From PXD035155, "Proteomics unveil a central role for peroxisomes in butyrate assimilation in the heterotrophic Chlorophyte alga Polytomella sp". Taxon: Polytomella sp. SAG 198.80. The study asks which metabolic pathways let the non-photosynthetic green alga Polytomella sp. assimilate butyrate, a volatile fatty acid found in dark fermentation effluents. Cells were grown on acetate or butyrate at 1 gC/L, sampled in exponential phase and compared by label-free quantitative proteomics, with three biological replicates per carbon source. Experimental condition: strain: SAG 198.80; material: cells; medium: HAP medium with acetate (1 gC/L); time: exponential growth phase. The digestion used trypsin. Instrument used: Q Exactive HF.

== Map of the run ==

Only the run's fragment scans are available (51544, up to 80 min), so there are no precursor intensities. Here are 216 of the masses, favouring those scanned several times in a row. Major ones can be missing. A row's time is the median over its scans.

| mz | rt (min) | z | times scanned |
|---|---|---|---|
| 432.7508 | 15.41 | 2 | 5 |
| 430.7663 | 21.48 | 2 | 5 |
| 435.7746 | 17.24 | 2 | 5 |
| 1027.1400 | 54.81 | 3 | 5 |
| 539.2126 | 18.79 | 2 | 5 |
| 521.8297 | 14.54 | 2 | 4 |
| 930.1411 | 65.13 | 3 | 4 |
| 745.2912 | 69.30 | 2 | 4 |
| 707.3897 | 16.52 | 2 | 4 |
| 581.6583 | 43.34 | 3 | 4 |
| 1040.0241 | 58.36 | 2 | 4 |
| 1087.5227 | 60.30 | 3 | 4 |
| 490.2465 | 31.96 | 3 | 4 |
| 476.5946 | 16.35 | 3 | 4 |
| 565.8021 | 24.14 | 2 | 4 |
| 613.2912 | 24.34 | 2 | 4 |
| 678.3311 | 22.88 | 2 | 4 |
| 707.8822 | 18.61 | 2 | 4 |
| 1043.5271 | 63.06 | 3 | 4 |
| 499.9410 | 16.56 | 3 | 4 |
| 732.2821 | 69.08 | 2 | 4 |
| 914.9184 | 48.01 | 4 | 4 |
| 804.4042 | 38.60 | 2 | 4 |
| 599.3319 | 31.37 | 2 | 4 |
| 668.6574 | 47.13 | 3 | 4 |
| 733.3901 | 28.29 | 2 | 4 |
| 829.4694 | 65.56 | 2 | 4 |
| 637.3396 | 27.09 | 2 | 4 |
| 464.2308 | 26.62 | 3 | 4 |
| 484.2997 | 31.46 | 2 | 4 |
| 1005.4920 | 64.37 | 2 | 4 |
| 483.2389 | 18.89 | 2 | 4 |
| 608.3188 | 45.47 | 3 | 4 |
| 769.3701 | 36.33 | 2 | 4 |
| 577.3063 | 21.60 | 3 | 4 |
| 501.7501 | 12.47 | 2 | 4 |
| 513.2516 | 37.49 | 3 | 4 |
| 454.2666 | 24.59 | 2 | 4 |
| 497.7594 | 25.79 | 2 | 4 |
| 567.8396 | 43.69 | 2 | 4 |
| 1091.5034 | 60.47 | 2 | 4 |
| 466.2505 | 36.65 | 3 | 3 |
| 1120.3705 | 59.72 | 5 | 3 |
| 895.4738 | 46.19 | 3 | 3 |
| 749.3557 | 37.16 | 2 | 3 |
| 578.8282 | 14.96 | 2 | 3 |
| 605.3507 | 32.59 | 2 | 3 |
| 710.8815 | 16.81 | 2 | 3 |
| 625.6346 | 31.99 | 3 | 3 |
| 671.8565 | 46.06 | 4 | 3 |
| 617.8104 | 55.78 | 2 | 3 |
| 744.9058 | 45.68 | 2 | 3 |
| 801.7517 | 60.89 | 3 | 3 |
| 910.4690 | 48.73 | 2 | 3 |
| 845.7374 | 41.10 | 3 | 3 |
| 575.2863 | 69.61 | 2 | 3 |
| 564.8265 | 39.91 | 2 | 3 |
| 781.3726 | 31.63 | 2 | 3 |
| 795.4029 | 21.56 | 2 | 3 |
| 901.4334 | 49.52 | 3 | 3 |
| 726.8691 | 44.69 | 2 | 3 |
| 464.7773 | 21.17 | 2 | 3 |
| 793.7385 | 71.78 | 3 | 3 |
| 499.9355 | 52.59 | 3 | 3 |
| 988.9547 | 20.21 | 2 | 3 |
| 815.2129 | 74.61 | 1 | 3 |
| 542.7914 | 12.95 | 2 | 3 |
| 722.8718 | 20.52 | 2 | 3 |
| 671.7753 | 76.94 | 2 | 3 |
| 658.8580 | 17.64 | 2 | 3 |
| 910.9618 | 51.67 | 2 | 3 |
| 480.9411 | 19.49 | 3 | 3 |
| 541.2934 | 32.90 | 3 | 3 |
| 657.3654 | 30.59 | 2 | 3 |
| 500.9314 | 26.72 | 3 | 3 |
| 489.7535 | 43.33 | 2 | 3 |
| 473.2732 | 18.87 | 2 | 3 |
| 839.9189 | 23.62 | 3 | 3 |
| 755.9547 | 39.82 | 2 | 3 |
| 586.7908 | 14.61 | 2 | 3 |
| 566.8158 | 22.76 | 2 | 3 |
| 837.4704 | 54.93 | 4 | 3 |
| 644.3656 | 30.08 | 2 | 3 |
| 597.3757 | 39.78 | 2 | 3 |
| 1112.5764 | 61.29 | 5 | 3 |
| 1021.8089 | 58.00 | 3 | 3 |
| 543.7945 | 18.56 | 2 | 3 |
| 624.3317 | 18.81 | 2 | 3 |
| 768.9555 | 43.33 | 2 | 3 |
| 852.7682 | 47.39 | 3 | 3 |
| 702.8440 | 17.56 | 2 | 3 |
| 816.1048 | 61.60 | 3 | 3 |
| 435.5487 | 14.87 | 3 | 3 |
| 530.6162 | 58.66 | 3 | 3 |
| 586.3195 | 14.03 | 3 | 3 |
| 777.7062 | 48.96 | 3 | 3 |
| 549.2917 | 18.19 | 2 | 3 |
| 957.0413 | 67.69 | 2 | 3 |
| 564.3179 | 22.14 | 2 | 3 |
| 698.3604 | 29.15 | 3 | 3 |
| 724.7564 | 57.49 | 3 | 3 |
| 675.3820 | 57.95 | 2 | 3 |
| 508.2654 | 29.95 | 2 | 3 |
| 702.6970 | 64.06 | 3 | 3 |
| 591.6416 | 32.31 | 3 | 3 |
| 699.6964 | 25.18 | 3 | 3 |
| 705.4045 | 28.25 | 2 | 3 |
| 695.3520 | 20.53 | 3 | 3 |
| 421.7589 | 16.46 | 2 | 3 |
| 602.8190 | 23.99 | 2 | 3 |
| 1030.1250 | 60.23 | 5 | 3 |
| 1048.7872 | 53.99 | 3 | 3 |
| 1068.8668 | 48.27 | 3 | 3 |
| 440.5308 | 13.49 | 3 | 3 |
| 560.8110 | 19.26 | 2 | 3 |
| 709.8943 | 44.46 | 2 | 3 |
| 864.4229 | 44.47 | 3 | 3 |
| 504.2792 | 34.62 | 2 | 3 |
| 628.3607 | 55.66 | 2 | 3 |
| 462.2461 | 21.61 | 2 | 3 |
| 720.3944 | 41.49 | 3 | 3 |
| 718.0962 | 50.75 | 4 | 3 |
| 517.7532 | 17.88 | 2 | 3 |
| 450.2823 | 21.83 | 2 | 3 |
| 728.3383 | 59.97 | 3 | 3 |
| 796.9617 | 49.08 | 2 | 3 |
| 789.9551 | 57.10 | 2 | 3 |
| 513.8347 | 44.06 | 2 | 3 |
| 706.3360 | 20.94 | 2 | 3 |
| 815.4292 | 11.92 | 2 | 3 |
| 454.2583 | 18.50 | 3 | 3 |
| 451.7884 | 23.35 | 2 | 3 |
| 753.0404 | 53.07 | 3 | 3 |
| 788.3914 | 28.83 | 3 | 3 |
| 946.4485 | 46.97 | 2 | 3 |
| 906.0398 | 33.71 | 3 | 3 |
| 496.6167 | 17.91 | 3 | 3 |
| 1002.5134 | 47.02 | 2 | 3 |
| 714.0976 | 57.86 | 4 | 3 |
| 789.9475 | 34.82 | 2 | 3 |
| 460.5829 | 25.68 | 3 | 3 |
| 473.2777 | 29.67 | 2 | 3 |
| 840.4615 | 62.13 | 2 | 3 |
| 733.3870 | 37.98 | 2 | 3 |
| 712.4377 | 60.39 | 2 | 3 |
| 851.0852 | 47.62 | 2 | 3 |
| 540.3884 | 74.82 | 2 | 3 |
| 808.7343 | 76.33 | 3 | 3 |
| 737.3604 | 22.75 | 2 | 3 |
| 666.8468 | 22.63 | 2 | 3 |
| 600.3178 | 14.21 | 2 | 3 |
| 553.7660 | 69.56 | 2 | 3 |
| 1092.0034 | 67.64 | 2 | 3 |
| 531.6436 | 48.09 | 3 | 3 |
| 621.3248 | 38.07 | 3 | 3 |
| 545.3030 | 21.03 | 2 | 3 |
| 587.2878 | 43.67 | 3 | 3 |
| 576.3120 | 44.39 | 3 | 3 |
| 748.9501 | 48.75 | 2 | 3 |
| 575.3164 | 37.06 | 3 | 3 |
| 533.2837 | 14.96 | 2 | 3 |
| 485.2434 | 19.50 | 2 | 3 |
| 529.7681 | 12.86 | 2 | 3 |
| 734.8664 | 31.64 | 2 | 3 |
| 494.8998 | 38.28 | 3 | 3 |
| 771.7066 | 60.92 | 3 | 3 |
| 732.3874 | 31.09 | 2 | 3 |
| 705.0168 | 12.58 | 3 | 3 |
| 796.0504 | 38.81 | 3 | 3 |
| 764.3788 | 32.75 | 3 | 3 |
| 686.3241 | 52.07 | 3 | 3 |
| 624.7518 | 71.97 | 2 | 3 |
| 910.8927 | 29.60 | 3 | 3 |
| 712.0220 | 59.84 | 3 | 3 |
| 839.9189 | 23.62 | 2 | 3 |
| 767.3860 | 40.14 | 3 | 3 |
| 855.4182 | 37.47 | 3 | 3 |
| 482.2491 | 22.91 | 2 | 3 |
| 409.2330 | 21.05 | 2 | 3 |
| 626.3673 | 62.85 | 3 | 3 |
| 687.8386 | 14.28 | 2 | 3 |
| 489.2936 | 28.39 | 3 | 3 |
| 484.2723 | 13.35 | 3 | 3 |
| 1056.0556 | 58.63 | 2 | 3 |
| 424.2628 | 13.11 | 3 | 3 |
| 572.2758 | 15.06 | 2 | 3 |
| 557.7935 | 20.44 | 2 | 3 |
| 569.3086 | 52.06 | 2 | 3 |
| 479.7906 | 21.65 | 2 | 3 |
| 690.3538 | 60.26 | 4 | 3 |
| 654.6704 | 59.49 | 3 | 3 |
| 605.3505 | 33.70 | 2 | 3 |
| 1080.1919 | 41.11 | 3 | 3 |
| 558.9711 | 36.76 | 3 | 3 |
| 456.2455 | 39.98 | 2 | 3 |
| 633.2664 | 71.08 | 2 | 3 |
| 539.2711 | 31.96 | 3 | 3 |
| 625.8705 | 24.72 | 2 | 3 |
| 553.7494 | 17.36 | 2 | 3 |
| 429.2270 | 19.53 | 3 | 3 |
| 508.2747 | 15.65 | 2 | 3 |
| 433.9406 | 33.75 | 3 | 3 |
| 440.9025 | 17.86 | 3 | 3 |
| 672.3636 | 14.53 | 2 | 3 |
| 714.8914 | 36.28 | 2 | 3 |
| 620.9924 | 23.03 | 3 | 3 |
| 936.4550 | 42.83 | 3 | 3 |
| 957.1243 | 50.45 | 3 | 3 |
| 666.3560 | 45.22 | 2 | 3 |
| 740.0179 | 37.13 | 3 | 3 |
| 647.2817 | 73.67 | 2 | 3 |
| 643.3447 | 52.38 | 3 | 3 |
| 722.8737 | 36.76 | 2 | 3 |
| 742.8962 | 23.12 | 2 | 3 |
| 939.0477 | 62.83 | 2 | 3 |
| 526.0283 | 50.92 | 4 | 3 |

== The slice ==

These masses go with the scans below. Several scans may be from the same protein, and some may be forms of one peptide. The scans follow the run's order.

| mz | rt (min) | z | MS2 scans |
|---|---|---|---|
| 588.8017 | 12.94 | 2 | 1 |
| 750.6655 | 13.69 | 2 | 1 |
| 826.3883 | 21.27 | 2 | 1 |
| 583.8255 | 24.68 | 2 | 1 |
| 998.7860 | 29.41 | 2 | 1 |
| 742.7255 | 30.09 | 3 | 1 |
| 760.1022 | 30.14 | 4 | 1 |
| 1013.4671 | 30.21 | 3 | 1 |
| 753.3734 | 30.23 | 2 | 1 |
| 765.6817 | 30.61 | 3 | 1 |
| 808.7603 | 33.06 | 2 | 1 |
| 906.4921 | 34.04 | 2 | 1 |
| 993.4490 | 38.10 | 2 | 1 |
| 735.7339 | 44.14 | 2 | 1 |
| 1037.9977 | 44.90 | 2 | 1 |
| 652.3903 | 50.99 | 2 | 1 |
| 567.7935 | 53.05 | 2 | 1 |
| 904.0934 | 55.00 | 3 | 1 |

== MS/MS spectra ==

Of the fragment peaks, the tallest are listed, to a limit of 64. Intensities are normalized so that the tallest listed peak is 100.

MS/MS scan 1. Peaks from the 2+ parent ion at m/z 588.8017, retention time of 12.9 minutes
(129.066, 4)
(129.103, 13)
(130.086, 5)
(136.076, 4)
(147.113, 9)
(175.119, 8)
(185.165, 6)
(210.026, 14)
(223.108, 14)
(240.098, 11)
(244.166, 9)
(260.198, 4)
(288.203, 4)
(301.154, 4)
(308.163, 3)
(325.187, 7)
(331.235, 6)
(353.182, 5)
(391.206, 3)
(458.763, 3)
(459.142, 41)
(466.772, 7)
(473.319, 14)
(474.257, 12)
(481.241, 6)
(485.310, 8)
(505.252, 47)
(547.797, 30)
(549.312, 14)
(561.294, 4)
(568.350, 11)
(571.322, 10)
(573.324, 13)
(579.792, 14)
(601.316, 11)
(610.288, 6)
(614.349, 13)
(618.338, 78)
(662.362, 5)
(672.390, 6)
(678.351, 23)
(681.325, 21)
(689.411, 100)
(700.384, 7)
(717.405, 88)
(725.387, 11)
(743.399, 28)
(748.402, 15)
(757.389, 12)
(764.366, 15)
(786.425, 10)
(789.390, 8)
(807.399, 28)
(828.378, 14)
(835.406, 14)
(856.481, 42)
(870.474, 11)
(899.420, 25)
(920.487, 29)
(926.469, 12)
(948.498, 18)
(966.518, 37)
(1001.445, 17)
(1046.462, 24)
Matched peaks: 129.103 [y1-18], 130.086 [y1-17], 147.113 [y1], 240.098 [b2-17], 260.198 [y2], 331.235 [y3], 353.182 [b3-17], 481.241 [b4-18], 485.310 [y5-64], 549.312 [y5], 579.792 [precursor-18^2], 610.288 [b5-18], 614.349 [y6-64], 678.351 [y6], 681.325 [b6-18], 743.399 [y7-64], 789.390 [y7-18], 807.399 [y7], 856.481 [y8-64], 920.487 [y8]
First choice: QQLEEAM[Oxidation]ALK - 99%
Protein: Uncharacterized protein (PPAR00522_LOCUS5921, A0A7S0YCV1, Polytomella parva)

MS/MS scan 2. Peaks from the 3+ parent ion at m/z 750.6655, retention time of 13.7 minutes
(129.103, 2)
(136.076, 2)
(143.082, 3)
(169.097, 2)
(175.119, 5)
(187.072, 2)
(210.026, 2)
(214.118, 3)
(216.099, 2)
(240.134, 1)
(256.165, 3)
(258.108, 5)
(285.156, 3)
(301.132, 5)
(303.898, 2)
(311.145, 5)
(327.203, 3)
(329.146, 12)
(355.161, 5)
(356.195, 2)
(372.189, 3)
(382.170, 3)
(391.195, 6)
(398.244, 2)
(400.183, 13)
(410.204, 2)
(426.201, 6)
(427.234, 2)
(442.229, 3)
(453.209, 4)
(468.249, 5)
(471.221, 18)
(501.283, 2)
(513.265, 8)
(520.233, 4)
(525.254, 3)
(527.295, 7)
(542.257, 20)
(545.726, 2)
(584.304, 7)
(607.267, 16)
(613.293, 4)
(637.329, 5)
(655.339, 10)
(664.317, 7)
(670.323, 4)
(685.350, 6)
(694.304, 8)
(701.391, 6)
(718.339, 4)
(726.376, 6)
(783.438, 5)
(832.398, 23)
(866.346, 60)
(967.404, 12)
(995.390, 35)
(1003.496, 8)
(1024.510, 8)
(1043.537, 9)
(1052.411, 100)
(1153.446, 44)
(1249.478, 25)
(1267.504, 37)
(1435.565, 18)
Matched peaks: 143.082 [b2], 175.119 [y1], 187.072 [internal AD], 214.118 [b3], 216.099 [internal NT], 256.165 [internal AAI], 258.108 [internal AAD], 327.203 [internal AAAI], 329.146 [b4], 372.189 [a5], 382.170 [b5-18], 391.195 [y3], 400.183 [b5], 453.209 [b6-18], 471.221 [b6], 520.233 [y4], 542.257 [b7], 607.267 [y5], 637.329 [b8-18], 655.339 [b8], 694.304 [y6], 726.376 [b9], 866.346 [y8], 995.390 [y9], 1052.411 [y10], 1153.446 [y11], 1249.478 [y12-18], 1267.504 [y12], 1435.565 [y14-18]
First choice: AAADAAAIAAGENTGEDGSSESER - 99%
Protein: Uncharacterized protein (PPAR00522_LOCUS5921, A0A7S0YCV1, Polytomella parva)

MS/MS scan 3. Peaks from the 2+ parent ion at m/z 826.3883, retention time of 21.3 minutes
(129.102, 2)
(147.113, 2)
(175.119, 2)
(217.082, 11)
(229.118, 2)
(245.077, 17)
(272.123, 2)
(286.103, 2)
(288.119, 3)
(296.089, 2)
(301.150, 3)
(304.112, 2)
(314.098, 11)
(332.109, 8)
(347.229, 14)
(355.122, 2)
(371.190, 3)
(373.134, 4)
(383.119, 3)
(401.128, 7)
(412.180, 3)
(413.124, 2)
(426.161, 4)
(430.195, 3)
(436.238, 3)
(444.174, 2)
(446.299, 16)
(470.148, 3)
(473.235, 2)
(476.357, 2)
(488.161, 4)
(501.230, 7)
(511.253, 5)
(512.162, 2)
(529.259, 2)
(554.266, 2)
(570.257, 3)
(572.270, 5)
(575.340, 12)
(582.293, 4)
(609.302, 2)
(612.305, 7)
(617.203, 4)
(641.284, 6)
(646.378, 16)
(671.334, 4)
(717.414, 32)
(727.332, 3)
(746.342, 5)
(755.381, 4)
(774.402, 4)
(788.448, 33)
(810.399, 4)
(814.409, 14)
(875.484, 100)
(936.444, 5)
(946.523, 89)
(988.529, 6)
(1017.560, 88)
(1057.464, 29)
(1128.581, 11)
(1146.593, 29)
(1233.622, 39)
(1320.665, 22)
Matched peaks: 129.102 [y1-18], 147.113 [y1], 217.082 [a2], 229.118 [internal EV], 245.077 [b2], 272.123 [internal EAA], 288.119 [internal SEA], 301.150 [internal AASA], 304.112 [a3], 314.098 [b3-18], 332.109 [b3], 347.229 [y3], 371.190 [internal AAEV], 401.128 [b4-18], 446.299 [y4], 488.161 [b5-18], 575.340 [y5], 617.203 [b6-18], 646.378 [y6], 717.414 [y7], 788.448 [y8], 875.484 [y9], 946.523 [y10], 1017.560 [y11], 1128.581 [y12-18], 1146.593 [y12], 1233.622 [y13], 1320.665 [y14]
First choice: DESSSEAASAAAEVSLK - 99%
Protein: Uncharacterized protein (PPAR00522_LOCUS5921, A0A7S0YCV1, Polytomella parva)

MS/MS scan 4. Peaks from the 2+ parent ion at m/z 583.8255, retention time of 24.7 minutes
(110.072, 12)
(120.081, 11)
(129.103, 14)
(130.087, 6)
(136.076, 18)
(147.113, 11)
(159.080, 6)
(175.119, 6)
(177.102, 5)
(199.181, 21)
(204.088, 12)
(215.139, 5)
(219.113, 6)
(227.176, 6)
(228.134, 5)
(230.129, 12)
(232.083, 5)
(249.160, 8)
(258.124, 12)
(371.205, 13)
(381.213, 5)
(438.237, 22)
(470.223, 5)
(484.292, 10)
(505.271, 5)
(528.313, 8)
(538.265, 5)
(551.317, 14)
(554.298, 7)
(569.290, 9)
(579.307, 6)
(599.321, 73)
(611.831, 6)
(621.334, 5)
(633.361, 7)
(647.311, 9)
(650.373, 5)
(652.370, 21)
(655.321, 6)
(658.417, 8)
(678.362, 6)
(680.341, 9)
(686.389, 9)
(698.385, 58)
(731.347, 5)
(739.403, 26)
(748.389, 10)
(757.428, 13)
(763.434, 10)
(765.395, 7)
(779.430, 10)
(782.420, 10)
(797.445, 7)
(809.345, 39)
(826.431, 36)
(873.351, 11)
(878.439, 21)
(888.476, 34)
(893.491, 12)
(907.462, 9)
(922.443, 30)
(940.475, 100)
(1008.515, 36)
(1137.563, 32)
Matched peaks: 120.081 [Imm-F], 129.103 [y1-18], 130.087 [y1-17], 147.113 [y1], 199.181 [a2], 227.176 [b2], 381.213 [y3], 438.237 [y4], 551.317 [y5], 652.370 [y6], 739.403 [y7], 826.431 [y8], 940.475 [y9]
First choice: LLNSSTIGSFK - 99%
Protein: RNA helicase (PPAR00522_LOCUS13759, A0A7S0VAG7, Polytomella parva)

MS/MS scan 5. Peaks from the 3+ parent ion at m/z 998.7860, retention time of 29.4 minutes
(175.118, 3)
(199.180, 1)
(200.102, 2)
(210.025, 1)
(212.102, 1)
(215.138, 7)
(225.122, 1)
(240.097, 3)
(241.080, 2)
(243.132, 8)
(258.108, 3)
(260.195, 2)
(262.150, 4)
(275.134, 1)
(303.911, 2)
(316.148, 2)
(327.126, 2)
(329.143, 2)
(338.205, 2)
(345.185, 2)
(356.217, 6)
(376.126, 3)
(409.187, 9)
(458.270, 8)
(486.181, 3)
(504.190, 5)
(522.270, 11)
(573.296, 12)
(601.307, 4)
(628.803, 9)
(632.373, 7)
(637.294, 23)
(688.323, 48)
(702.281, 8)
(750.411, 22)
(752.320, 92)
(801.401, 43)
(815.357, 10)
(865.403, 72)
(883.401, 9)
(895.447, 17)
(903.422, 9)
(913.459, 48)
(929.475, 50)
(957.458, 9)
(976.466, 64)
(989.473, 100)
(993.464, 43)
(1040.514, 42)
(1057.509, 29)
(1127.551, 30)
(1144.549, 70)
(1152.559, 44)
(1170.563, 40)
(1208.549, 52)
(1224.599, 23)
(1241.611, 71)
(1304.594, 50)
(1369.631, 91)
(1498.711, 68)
Matched peaks: 175.118 [y1], 200.102 [internal AQ], 215.138 [a2], 225.122 [b2-18], 240.097 [internal QE-18], 243.132 [b2], 258.108 [internal QE], 262.150 [y2], 329.143 [internal QEA], 338.205 [b3-18], 345.185 [y3-64], 356.217 [b3], 376.126 [internal QC[Carbamidomethyl]S], 409.187 [y3], 458.270 [y4-64], 522.270 [y4], 573.296 [y5-64], 637.294 [y5], 688.323 [y6-64], 750.411 [b7], 752.320 [y6], 801.401 [y7-64], 865.403 [y7], 993.464 [y8], 1144.549 [y10-64], 1152.559 [b10-18], 1170.563 [b10], 1208.549 [y10], 1241.611 [b11], 1498.711 [b13]
First choice: ELLLSGHYQEAQEQC[Carbamidomethyl]SQQIDDLM[Oxidation]SR - 99%
Protein: Uncharacterized protein (PPAR00522_LOCUS5921, A0A7S0YCV1, Polytomella parva)

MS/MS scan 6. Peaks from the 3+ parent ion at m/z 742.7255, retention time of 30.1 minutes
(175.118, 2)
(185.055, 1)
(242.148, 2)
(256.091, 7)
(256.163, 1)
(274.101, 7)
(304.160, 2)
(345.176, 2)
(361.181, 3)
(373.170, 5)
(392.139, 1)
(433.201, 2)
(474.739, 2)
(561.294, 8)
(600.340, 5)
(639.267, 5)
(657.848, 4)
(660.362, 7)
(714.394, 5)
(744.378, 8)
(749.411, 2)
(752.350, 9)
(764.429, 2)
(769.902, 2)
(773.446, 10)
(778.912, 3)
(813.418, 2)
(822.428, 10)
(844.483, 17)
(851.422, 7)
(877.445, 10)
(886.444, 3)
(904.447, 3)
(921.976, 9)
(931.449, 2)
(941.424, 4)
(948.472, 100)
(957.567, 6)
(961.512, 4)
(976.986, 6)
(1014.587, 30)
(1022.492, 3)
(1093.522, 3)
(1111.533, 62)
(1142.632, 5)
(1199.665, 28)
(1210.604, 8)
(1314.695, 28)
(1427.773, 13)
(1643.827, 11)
Matched peaks: 175.118 [y1], 242.148 [internal LQ], 256.163 [b3], 304.160 [y2], 433.201 [y3], 561.294 [y4], 600.340 [y11^2], 657.848 [y12^2], 660.362 [y5], 714.394 [y13^2], 769.902 [y14-18^2], 773.446 [y6], 778.912 [y14^2], 813.418 [y15-18^2], 822.428 [y15^2], 844.483 [y7], 877.445 [y16-18^2], 921.976 [y17^2], 957.567 [y8], 1014.587 [y9], 1199.665 [y11], 1314.695 [y12], 1427.773 [y13]
First choice: AALQAQSELDGQGLALVKEER - 99%
Protein: Uncharacterized protein (PPAR00522_LOCUS5921, A0A7S0YCV1, Polytomella parva)

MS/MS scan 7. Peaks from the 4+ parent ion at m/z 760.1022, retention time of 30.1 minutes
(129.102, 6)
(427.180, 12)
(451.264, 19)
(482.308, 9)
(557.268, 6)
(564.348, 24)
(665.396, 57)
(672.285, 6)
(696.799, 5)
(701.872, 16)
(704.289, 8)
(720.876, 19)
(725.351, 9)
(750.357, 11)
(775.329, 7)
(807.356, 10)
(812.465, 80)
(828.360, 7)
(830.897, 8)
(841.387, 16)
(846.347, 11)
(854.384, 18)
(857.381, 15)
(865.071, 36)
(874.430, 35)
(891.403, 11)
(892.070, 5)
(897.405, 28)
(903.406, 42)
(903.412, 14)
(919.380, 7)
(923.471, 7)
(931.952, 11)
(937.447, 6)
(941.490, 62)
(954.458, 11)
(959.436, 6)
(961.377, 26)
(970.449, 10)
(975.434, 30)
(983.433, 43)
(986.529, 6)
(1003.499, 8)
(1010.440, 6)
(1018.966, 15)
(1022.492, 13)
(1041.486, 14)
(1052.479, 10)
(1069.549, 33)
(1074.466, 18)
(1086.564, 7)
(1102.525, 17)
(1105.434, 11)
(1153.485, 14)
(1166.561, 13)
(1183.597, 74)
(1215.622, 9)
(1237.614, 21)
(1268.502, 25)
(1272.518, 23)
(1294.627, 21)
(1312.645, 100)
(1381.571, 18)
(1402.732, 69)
Matched peaks: 427.180 [b4-18], 451.264 [y3], 564.348 [y4], 665.396 [y5], 720.876 [y11^2], 725.351 [b7-18], 812.465 [y6], 841.387 [y21^3], 854.384 [b8-18], 865.071 [y22^3], 874.430 [y14^2], 903.412 [y23^3], 919.380 [b17-17^2], 931.952 [y15^2], 941.490 [y7], 983.433 [b9-18], 1018.966 [y17^2], 1069.549 [y8], 1166.561 [y9-17], 1183.597 [y9], 1272.518 [b12-18], 1294.627 [y10-18], 1312.645 [y10]
First choice: ESLDAAREESSDSGYKENQEFTLYIR - 99%
Protein: Uncharacterized protein (PPAR00522_LOCUS5921, A0A7S0YCV1, Polytomella parva)

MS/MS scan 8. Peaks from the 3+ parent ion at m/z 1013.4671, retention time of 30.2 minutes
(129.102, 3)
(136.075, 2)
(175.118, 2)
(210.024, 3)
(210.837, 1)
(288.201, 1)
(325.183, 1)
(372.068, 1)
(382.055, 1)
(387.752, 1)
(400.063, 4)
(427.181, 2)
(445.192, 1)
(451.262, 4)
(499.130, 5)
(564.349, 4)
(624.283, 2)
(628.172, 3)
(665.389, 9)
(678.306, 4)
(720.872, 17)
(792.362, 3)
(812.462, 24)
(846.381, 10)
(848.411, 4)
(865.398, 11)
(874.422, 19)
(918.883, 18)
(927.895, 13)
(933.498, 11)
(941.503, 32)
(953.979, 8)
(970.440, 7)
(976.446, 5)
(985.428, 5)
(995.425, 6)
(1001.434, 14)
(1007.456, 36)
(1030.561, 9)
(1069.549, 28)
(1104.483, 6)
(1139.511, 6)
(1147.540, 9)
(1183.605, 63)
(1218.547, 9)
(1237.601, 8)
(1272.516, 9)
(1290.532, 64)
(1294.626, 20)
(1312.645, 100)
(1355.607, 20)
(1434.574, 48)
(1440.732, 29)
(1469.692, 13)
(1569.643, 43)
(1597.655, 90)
Matched peaks: 136.075 [Imm-Y], 175.118 [y1], 288.201 [y2], 427.181 [b4-18], 445.192 [b4], 451.262 [y3], 564.349 [y4], 665.389 [y5], 720.872 [y11^2], 812.462 [y6], 874.422 [y14^2], 918.883 [b17-18^2], 927.895 [b17^2], 941.503 [y7], 1001.434 [b9], 1007.456 [precursor-17^3], 1069.549 [y8], 1104.483 [b20-18^2], 1139.511 [y19-17^2], 1183.605 [y9], 1272.516 [b12-18], 1290.532 [b12], 1294.626 [y10-18], 1312.645 [y10], 1434.574 [b14], 1440.732 [y11], 1569.643 [a15], 1597.655 [b15]
First choice: ESLDAAREESSDSGYKENQEFTLYIR picked at isotope +1 - 99%
Protein: Uncharacterized protein (PPAR00522_LOCUS5921, A0A7S0YCV1, Polytomella parva)

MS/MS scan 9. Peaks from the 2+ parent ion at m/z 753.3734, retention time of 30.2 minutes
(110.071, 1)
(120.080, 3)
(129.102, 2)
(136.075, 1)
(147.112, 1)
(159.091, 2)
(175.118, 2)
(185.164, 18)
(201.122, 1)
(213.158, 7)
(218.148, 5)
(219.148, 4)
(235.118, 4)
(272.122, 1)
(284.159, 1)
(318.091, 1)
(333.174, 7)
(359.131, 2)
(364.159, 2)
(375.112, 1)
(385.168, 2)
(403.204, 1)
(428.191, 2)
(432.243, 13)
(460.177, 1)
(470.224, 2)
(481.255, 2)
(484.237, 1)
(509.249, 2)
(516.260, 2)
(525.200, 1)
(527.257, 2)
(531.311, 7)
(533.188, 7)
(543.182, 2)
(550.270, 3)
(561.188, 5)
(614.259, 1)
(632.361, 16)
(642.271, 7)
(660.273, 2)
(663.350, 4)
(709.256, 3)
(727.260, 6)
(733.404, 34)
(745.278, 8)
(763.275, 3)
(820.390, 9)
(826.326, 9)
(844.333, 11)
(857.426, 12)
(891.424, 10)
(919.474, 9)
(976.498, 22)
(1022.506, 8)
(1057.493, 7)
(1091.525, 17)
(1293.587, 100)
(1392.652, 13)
Matched peaks: 129.102 [y1-18], 147.112 [y1], 159.091 [Imm-W], 185.164 [a2], 201.122 [y2-17], 213.158 [b2], 218.148 [y2], 318.091 [internal SDD], 333.174 [y3], 359.131 [internal DGW], 375.112 [internal SDDG], 432.243 [y4], 460.177 [internal DGWT], 531.311 [y5], 632.361 [y6], 733.404 [y7], 919.474 [y8], 976.498 [y9], 1091.525 [y10], 1293.587 [y12], 1392.652 [y13]
First choice: IVSDDGWTTVVDAK - 99%
Protein: Uncharacterized protein (PPAR00522_LOCUS5921, A0A7S0YCV1, Polytomella parva)

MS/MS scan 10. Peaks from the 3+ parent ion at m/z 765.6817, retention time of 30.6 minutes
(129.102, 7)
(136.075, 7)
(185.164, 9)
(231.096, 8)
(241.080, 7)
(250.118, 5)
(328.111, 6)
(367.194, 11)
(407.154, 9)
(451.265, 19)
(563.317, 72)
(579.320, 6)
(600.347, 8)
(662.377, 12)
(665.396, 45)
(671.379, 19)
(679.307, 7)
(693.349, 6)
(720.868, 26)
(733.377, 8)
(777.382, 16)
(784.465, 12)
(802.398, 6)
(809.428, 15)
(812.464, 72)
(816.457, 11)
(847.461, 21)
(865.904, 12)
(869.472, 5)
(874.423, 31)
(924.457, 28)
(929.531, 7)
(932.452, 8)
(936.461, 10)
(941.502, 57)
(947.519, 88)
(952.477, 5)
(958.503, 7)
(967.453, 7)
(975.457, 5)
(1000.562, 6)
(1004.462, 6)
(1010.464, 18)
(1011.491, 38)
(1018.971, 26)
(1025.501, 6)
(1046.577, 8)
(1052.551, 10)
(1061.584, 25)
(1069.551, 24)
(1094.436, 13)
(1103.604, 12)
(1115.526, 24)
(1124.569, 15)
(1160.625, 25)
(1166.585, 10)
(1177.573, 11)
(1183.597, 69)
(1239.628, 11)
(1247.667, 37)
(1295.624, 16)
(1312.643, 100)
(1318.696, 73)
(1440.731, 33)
Compared with scan 7, the neutral mass is about 742.36 Da lighter. The peaks in common include scan 7's y6, y7, y8, y9, y10, y11^2, y14^2 and y17^2.
Matched peaks: 136.075 [Imm-Y], 231.096 [a2], 241.080 [b2-18], 328.111 [b3-18], 451.265 [y3], 665.396 [y5], 720.868 [y11^2], 802.398 [y12^2], 812.464 [y6], 865.904 [y14-17^2], 874.423 [y14^2], 924.457 [y7-17], 941.502 [y7], 975.457 [y16^2], 1010.464 [y17-17^2], 1018.971 [y17^2], 1052.551 [y8-17], 1069.551 [y8], 1094.436 [b10-18], 1166.585 [y9-17], 1183.597 [y9], 1295.624 [y10-17], 1312.643 [y10], 1440.731 [y11]
First choice: EESSDSGYKENQEFTLYIR - 99%
Protein: Uncharacterized protein (PPAR00522_LOCUS5921, A0A7S0YCV1, Polytomella parva)
Probable co-eluting peptide: VLEQLTGQVPVYGK, 2+, precursor 765.93. Ions: 367.194 [y3], 563.317 [y5], 662.377 [y6], 847.461 [y8], 1061.584 [y10]

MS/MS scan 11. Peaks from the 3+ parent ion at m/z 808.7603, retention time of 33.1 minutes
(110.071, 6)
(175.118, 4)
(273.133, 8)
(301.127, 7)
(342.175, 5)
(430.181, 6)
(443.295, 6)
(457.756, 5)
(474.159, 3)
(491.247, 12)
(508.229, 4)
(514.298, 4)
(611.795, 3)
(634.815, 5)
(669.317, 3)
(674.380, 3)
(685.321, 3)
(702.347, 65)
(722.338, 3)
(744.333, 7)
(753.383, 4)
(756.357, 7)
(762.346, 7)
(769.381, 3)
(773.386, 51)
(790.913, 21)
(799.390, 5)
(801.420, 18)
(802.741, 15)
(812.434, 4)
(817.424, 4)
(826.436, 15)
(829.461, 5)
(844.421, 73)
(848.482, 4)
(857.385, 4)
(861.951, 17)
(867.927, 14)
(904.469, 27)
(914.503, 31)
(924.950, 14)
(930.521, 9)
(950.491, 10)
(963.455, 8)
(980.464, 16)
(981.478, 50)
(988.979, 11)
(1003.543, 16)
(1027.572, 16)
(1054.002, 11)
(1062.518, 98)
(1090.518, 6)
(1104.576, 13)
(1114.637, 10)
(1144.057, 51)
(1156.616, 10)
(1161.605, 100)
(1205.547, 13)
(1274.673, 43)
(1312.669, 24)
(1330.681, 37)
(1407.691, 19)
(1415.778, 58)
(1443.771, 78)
Matched peaks: 110.071 [Imm-H], 175.118 [y1], 457.756 [b8^2], 491.247 [y10^2], 514.298 [b9^2], 634.815 [y13^2], 685.321 [b6-17], 702.347 [b6], 756.357 [y8-17], 773.386 [y8], 790.913 [b14^2], 801.420 [b7], 802.741 [precursor-18^3], 812.434 [y16^2], 817.424 [b15-18^2], 826.436 [b15^2], 844.421 [y9], 861.951 [b16^2], 914.503 [b8], 963.455 [y10-18], 981.478 [y10], 1027.572 [b9], 1156.616 [b10], 1312.669 [b12-18], 1330.681 [b12], 1415.778 [a13], 1443.771 [b13]
First choice: RFPVSDVLLESSIHAAPSSNAAR - 99%
Protein: Uncharacterized protein (PPAR00522_LOCUS5921, A0A7S0YCV1, Polytomella parva)

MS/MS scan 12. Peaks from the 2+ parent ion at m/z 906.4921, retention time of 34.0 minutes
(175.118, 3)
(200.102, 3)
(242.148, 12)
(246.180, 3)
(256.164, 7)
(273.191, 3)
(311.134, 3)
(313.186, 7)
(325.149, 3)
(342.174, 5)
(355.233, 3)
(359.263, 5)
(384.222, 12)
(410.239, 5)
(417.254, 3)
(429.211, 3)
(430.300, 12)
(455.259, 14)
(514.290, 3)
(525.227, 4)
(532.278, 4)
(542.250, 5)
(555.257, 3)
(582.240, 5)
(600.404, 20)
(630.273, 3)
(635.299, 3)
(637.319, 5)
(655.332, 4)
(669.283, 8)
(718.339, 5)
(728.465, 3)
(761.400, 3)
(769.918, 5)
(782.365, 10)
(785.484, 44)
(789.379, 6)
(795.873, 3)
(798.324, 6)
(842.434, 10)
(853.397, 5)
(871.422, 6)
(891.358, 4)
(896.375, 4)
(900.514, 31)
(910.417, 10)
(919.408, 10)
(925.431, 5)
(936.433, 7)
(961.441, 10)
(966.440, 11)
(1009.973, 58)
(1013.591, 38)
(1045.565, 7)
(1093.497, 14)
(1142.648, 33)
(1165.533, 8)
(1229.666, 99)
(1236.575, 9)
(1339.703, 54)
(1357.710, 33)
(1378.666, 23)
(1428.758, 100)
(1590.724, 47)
Compared with scan 6, the neutral mass is about 414.19 Da lighter. Shared peaks include that scan's b3. Moved by the same mass: that scan's y5 to 246.180 (y2 here), y6 to 359.263 (y3 here), y7 to 430.300 (y4 here), y9 to 600.404 (y6 here), y11 to 785.484 (y8 here).
Matched peaks: 200.102 [internal QA], 242.148 [internal LQ], 246.180 [y2], 256.164 [b3], 313.186 [internal ALQ], 355.233 [internal GLAL], 359.263 [y3], 384.222 [b4], 430.300 [y4], 455.259 [b5], 600.404 [y6], 728.465 [y7], 782.365 [b8-17], 785.484 [y8], 900.514 [y9], 1013.591 [y10], 1229.666 [y12], 1339.703 [y13-18], 1428.758 [y14]
First choice: AALQAQSELDGQGLALVK - 99%
Protein: Uncharacterized protein (PPAR00522_LOCUS5921, A0A7S0YCV1, Polytomella parva)

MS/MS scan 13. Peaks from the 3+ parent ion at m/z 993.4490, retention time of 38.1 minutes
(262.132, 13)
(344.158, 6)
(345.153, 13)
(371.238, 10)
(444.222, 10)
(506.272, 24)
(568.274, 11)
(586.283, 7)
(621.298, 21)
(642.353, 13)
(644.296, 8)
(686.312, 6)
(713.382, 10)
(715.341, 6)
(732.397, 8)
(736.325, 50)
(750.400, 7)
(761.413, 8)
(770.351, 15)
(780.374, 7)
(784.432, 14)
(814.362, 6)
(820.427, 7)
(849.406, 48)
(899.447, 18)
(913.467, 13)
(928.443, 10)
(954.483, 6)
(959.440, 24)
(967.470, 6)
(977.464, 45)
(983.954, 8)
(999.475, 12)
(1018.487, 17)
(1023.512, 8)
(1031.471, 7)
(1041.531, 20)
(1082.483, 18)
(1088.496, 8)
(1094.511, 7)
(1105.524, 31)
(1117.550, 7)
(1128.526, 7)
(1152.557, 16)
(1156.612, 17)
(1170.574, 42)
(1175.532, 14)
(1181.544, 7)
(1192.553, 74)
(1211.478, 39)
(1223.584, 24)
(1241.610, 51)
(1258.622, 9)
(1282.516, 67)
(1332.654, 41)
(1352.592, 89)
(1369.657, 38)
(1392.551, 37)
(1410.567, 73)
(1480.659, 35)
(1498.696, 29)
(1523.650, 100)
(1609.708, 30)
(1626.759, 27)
Against scan 5, the neutral mass is about 16.01 Da lighter. Recurring here: scan 5's b7, b10, b11 and b13. Moved by the same mass: scan 5's y5 to 621.298, y6 to 736.325, y7 to 849.406, y8 to 977.464, y10 to 1192.553.
Matched peaks: 506.272 [y4], 621.298 [y5], 732.397 [b7-18], 736.325 [y6], 750.400 [b7], 849.406 [y7], 913.467 [b8], 959.440 [y8-18], 977.464 [y8], 1023.512 [b9-18], 1041.531 [b9], 1088.496 [y9-17], 1105.524 [y9], 1152.557 [b10-18], 1170.574 [b10], 1175.532 [y10-17], 1192.553 [y10], 1223.584 [b11-18], 1241.610 [b11], 1352.592 [y11], 1369.657 [b12], 1480.659 [y12], 1498.696 [b13], 1626.759 [b14]
First choice: ELLLSGHYQEAQEQC[Carbamidomethyl]SQQIDDLMSR - 99%
Protein: Uncharacterized protein (PPAR00522_LOCUS5921, A0A7S0YCV1, Polytomella parva)

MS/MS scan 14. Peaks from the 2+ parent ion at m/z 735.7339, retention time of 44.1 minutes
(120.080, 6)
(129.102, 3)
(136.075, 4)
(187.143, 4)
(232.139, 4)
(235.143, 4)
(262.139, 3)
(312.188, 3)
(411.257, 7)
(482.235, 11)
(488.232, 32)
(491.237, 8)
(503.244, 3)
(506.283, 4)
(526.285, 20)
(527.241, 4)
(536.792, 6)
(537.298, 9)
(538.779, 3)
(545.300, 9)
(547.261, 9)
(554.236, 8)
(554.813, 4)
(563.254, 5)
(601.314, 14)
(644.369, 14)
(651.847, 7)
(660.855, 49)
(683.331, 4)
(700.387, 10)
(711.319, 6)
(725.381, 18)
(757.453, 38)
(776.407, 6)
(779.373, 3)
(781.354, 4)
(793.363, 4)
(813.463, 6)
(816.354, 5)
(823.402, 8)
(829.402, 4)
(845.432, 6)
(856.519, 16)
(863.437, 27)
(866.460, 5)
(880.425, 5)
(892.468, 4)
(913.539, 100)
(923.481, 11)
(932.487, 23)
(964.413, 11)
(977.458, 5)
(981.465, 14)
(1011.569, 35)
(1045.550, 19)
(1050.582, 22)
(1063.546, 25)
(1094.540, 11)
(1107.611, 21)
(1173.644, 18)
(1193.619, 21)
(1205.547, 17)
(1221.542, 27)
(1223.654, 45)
Matched peaks: no assignments
First choice: unassigned

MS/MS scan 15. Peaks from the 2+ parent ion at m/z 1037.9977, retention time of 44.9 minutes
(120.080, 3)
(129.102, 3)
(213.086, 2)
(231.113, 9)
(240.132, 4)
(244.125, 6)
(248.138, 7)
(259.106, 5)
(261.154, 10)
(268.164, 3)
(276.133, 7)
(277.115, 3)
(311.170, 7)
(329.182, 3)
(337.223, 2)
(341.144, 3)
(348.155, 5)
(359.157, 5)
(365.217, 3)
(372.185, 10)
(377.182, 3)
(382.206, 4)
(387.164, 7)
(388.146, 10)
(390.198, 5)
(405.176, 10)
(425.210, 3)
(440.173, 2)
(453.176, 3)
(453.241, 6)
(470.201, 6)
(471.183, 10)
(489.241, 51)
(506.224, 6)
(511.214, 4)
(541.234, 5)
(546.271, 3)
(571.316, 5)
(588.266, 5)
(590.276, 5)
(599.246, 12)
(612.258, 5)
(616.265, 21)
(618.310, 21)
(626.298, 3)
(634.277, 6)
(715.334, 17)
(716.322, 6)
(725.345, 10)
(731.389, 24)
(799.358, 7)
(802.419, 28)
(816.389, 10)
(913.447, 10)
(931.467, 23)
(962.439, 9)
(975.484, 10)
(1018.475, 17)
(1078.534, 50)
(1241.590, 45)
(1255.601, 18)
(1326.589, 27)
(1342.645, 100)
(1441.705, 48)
Matched peaks: 120.080 [Imm-F], 129.102 [y1-18], 244.125 [y2-17], 248.138 [a2], 259.106 [b2-17], 261.154 [y2], 276.133 [b2], 277.115 [internal FE], 311.170 [internal TQV-18], 329.182 [internal TQV], 348.155 [internal FEA], 372.185 [y3-18], 377.182 [a3], 387.164 [b3-18], 388.146 [b3-17], 390.198 [y3], 405.176 [b3], 506.224 [b4], 511.214 [internal YFEA], 616.265 [b5-18], 618.310 [y5], 634.277 [b5], 715.334 [b6-18], 716.322 [b6-17], 731.389 [y6], 802.419 [y7], 816.389 [b7-18], 913.447 [y8-18], 931.467 [y8], 1078.534 [y9], 1241.590 [y10], 1326.589 [b11-18], 1342.645 [y11], 1441.705 [y12]
First choice: QFETQVTYFEALEVENK - 99%
Protein: Uncharacterized protein (PPAR00522_LOCUS5921, A0A7S0YCV1, Polytomella parva)

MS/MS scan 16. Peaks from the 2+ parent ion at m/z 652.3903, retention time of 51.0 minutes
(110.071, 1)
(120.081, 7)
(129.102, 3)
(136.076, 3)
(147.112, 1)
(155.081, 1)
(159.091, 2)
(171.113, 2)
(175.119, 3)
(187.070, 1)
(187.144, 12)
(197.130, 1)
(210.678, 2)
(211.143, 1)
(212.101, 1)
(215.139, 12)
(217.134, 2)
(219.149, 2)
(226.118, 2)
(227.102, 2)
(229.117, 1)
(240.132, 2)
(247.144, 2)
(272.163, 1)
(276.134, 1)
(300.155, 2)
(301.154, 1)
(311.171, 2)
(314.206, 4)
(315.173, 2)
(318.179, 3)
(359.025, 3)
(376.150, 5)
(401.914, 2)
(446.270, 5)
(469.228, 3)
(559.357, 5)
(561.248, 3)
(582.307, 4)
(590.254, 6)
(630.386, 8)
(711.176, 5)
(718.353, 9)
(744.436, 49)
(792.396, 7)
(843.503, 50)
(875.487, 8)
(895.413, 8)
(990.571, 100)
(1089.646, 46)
Matched peaks: 120.081 [Imm-F], 175.119 [y1], 187.144 [a2], 197.130 [b2-18], 215.139 [b2], 219.149 [internal VF-28], 247.144 [internal VF], 272.163 [internal AIS], 314.206 [b3], 446.270 [y4], 559.357 [y5], 630.386 [y6], 744.436 [y7], 843.503 [y8], 990.571 [y9], 1089.646 [y10]
First choice: TLVFVNAISALR - 99%
Protein: Helicase C-terminal domain-containing protein (PPAR00522_LOCUS10112, A0A7S0V0C1, Polytomella parva)

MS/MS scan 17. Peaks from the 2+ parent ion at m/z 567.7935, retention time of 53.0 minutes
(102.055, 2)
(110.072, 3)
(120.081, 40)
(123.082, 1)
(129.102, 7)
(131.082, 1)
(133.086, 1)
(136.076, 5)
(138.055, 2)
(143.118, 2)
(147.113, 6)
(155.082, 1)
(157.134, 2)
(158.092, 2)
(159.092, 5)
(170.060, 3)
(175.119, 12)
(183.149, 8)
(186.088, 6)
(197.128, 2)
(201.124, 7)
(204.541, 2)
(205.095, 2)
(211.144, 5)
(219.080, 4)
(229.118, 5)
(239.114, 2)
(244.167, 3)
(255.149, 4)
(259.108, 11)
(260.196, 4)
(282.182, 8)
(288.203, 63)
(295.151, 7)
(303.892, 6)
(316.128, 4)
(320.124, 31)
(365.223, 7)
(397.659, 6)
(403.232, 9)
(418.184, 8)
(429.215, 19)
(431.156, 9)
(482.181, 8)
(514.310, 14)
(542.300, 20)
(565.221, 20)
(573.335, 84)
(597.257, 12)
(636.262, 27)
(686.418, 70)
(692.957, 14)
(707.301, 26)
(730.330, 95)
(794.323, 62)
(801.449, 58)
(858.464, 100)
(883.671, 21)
Matched peaks: 102.055 [a1], 120.081 [Imm-F], 158.092 [y1-17], 175.119 [y1], 201.124 [internal DL-28], 205.095 [internal FG], 229.118 [internal DL], 259.108 [b2-18], 288.203 [y2], 316.128 [b3-18], 320.124 [internal FGD], 403.232 [y3], 431.156 [b4-18], 573.335 [y5], 686.418 [y6], 801.449 [y7], 858.464 [y8]
First choice: [Acetyl]-SFGDLGLDLR - 99%
Protein: RNA helicase (PPAR00522_LOCUS13759, A0A7S0VAG7, Polytomella parva)

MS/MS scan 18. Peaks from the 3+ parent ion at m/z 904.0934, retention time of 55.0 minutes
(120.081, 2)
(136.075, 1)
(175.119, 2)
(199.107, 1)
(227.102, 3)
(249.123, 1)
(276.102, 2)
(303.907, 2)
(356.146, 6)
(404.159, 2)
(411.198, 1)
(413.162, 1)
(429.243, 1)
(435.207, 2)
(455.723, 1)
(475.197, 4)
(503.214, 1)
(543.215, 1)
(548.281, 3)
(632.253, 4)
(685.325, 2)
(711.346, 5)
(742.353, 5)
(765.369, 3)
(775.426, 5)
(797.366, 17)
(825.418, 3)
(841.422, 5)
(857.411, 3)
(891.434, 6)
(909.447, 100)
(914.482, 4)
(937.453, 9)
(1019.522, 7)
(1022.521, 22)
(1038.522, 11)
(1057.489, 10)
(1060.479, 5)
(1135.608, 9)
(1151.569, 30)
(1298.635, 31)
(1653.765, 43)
Matched peaks: 120.081 [Imm-F], 136.075 [Imm-Y], 175.119 [y1], 199.107 [internal PT], 227.102 [internal EP], 276.102 [b2], 356.146 [internal EPE], 404.159 [b3], 411.198 [b4-64], 435.207 [y3], 475.197 [b4], 503.214 [internal PEEF], 548.281 [y4], 632.253 [internal PEEFE], 685.325 [b6], 711.346 [y5], 742.353 [b7], 841.422 [b8], 891.434 [y7-18], 909.447 [y7], 1022.521 [y8], 1057.489 [b10], 1151.569 [y9], 1298.635 [y10], 1653.765 [y13]
First choice: M[Oxidation]QQAPLGVSEPEEFELPTYLMER - 99%
Protein: Uncharacterized protein (PPAR00522_LOCUS5921, A0A7S0YCV1, Polytomella parva)

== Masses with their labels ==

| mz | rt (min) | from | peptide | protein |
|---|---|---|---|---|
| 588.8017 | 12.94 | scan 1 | QQLEEAM[Oxidation]ALK | Uncharacterized protein (A0A7S0YCV1) |
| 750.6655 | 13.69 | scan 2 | AAADAAAIAAGENTGEDGSSESER | Uncharacterized protein (A0A7S0YCV1) |
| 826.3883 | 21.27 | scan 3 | DESSSEAASAAAEVSLK | Uncharacterized protein (A0A7S0YCV1) |
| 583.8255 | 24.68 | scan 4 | LLNSSTIGSFK | RNA helicase (A0A7S0VAG7) |
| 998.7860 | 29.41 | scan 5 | ELLLSGHYQEAQEQC[Carbamidomethyl]SQQIDDLM[Oxidation]SR | Uncharacterized protein (A0A7S0YCV1) |
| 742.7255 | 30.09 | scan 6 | AALQAQSELDGQGLALVKEER | Uncharacterized protein (A0A7S0YCV1) |
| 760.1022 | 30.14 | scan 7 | ESLDAAREESSDSGYKENQEFTLYIR | Uncharacterized protein (A0A7S0YCV1) |
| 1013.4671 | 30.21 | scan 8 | ESLDAAREESSDSGYKENQEFTLYIR picked at isotope +1 | Uncharacterized protein (A0A7S0YCV1) |
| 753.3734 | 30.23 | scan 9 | IVSDDGWTTVVDAK | Uncharacterized protein (A0A7S0YCV1) |
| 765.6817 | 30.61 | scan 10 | EESSDSGYKENQEFTLYIR | Uncharacterized protein (A0A7S0YCV1) |
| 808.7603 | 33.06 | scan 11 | RFPVSDVLLESSIHAAPSSNAAR | Uncharacterized protein (A0A7S0YCV1) |
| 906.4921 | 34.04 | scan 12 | AALQAQSELDGQGLALVK | Uncharacterized protein (A0A7S0YCV1) |
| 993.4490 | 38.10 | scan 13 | ELLLSGHYQEAQEQC[Carbamidomethyl]SQQIDDLMSR | Uncharacterized protein (A0A7S0YCV1) |
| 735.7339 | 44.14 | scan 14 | no label | - |
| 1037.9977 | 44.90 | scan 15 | QFETQVTYFEALEVENK | Uncharacterized protein (A0A7S0YCV1) |
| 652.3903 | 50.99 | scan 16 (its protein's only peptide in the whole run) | TLVFVNAISALR | Helicase C-terminal domain-containing protein (A0A7S0V0C1) (rests on one peptide) |
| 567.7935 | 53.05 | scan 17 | [Acetyl]-SFGDLGLDLR | RNA helicase (A0A7S0VAG7) |
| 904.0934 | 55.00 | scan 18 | M[Oxidation]QQAPLGVSEPEEFELPTYLMER | Uncharacterized protein (A0A7S0YCV1) |

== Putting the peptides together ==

- Scans 1, 2, 3, 5, 6, 7, 8, 9, 10, 11, 12, 13, 15 and 18: 12 peptides of Uncharacterized protein (PPAR00522_LOCUS5921, A0A7S0YCV1, Polytomella parva). These scans cover residues 101-110, 195-232, 272-322, 342-364, 386-402, 439-452, 485-507 and 615-638 of its 724 residues.
- Scans 4 and 17: 2 peptides of RNA helicase (PPAR00522_LOCUS13759, A0A7S0VAG7, Polytomella parva). These scans cover residues 2-11 and 63-73 of its 447 residues.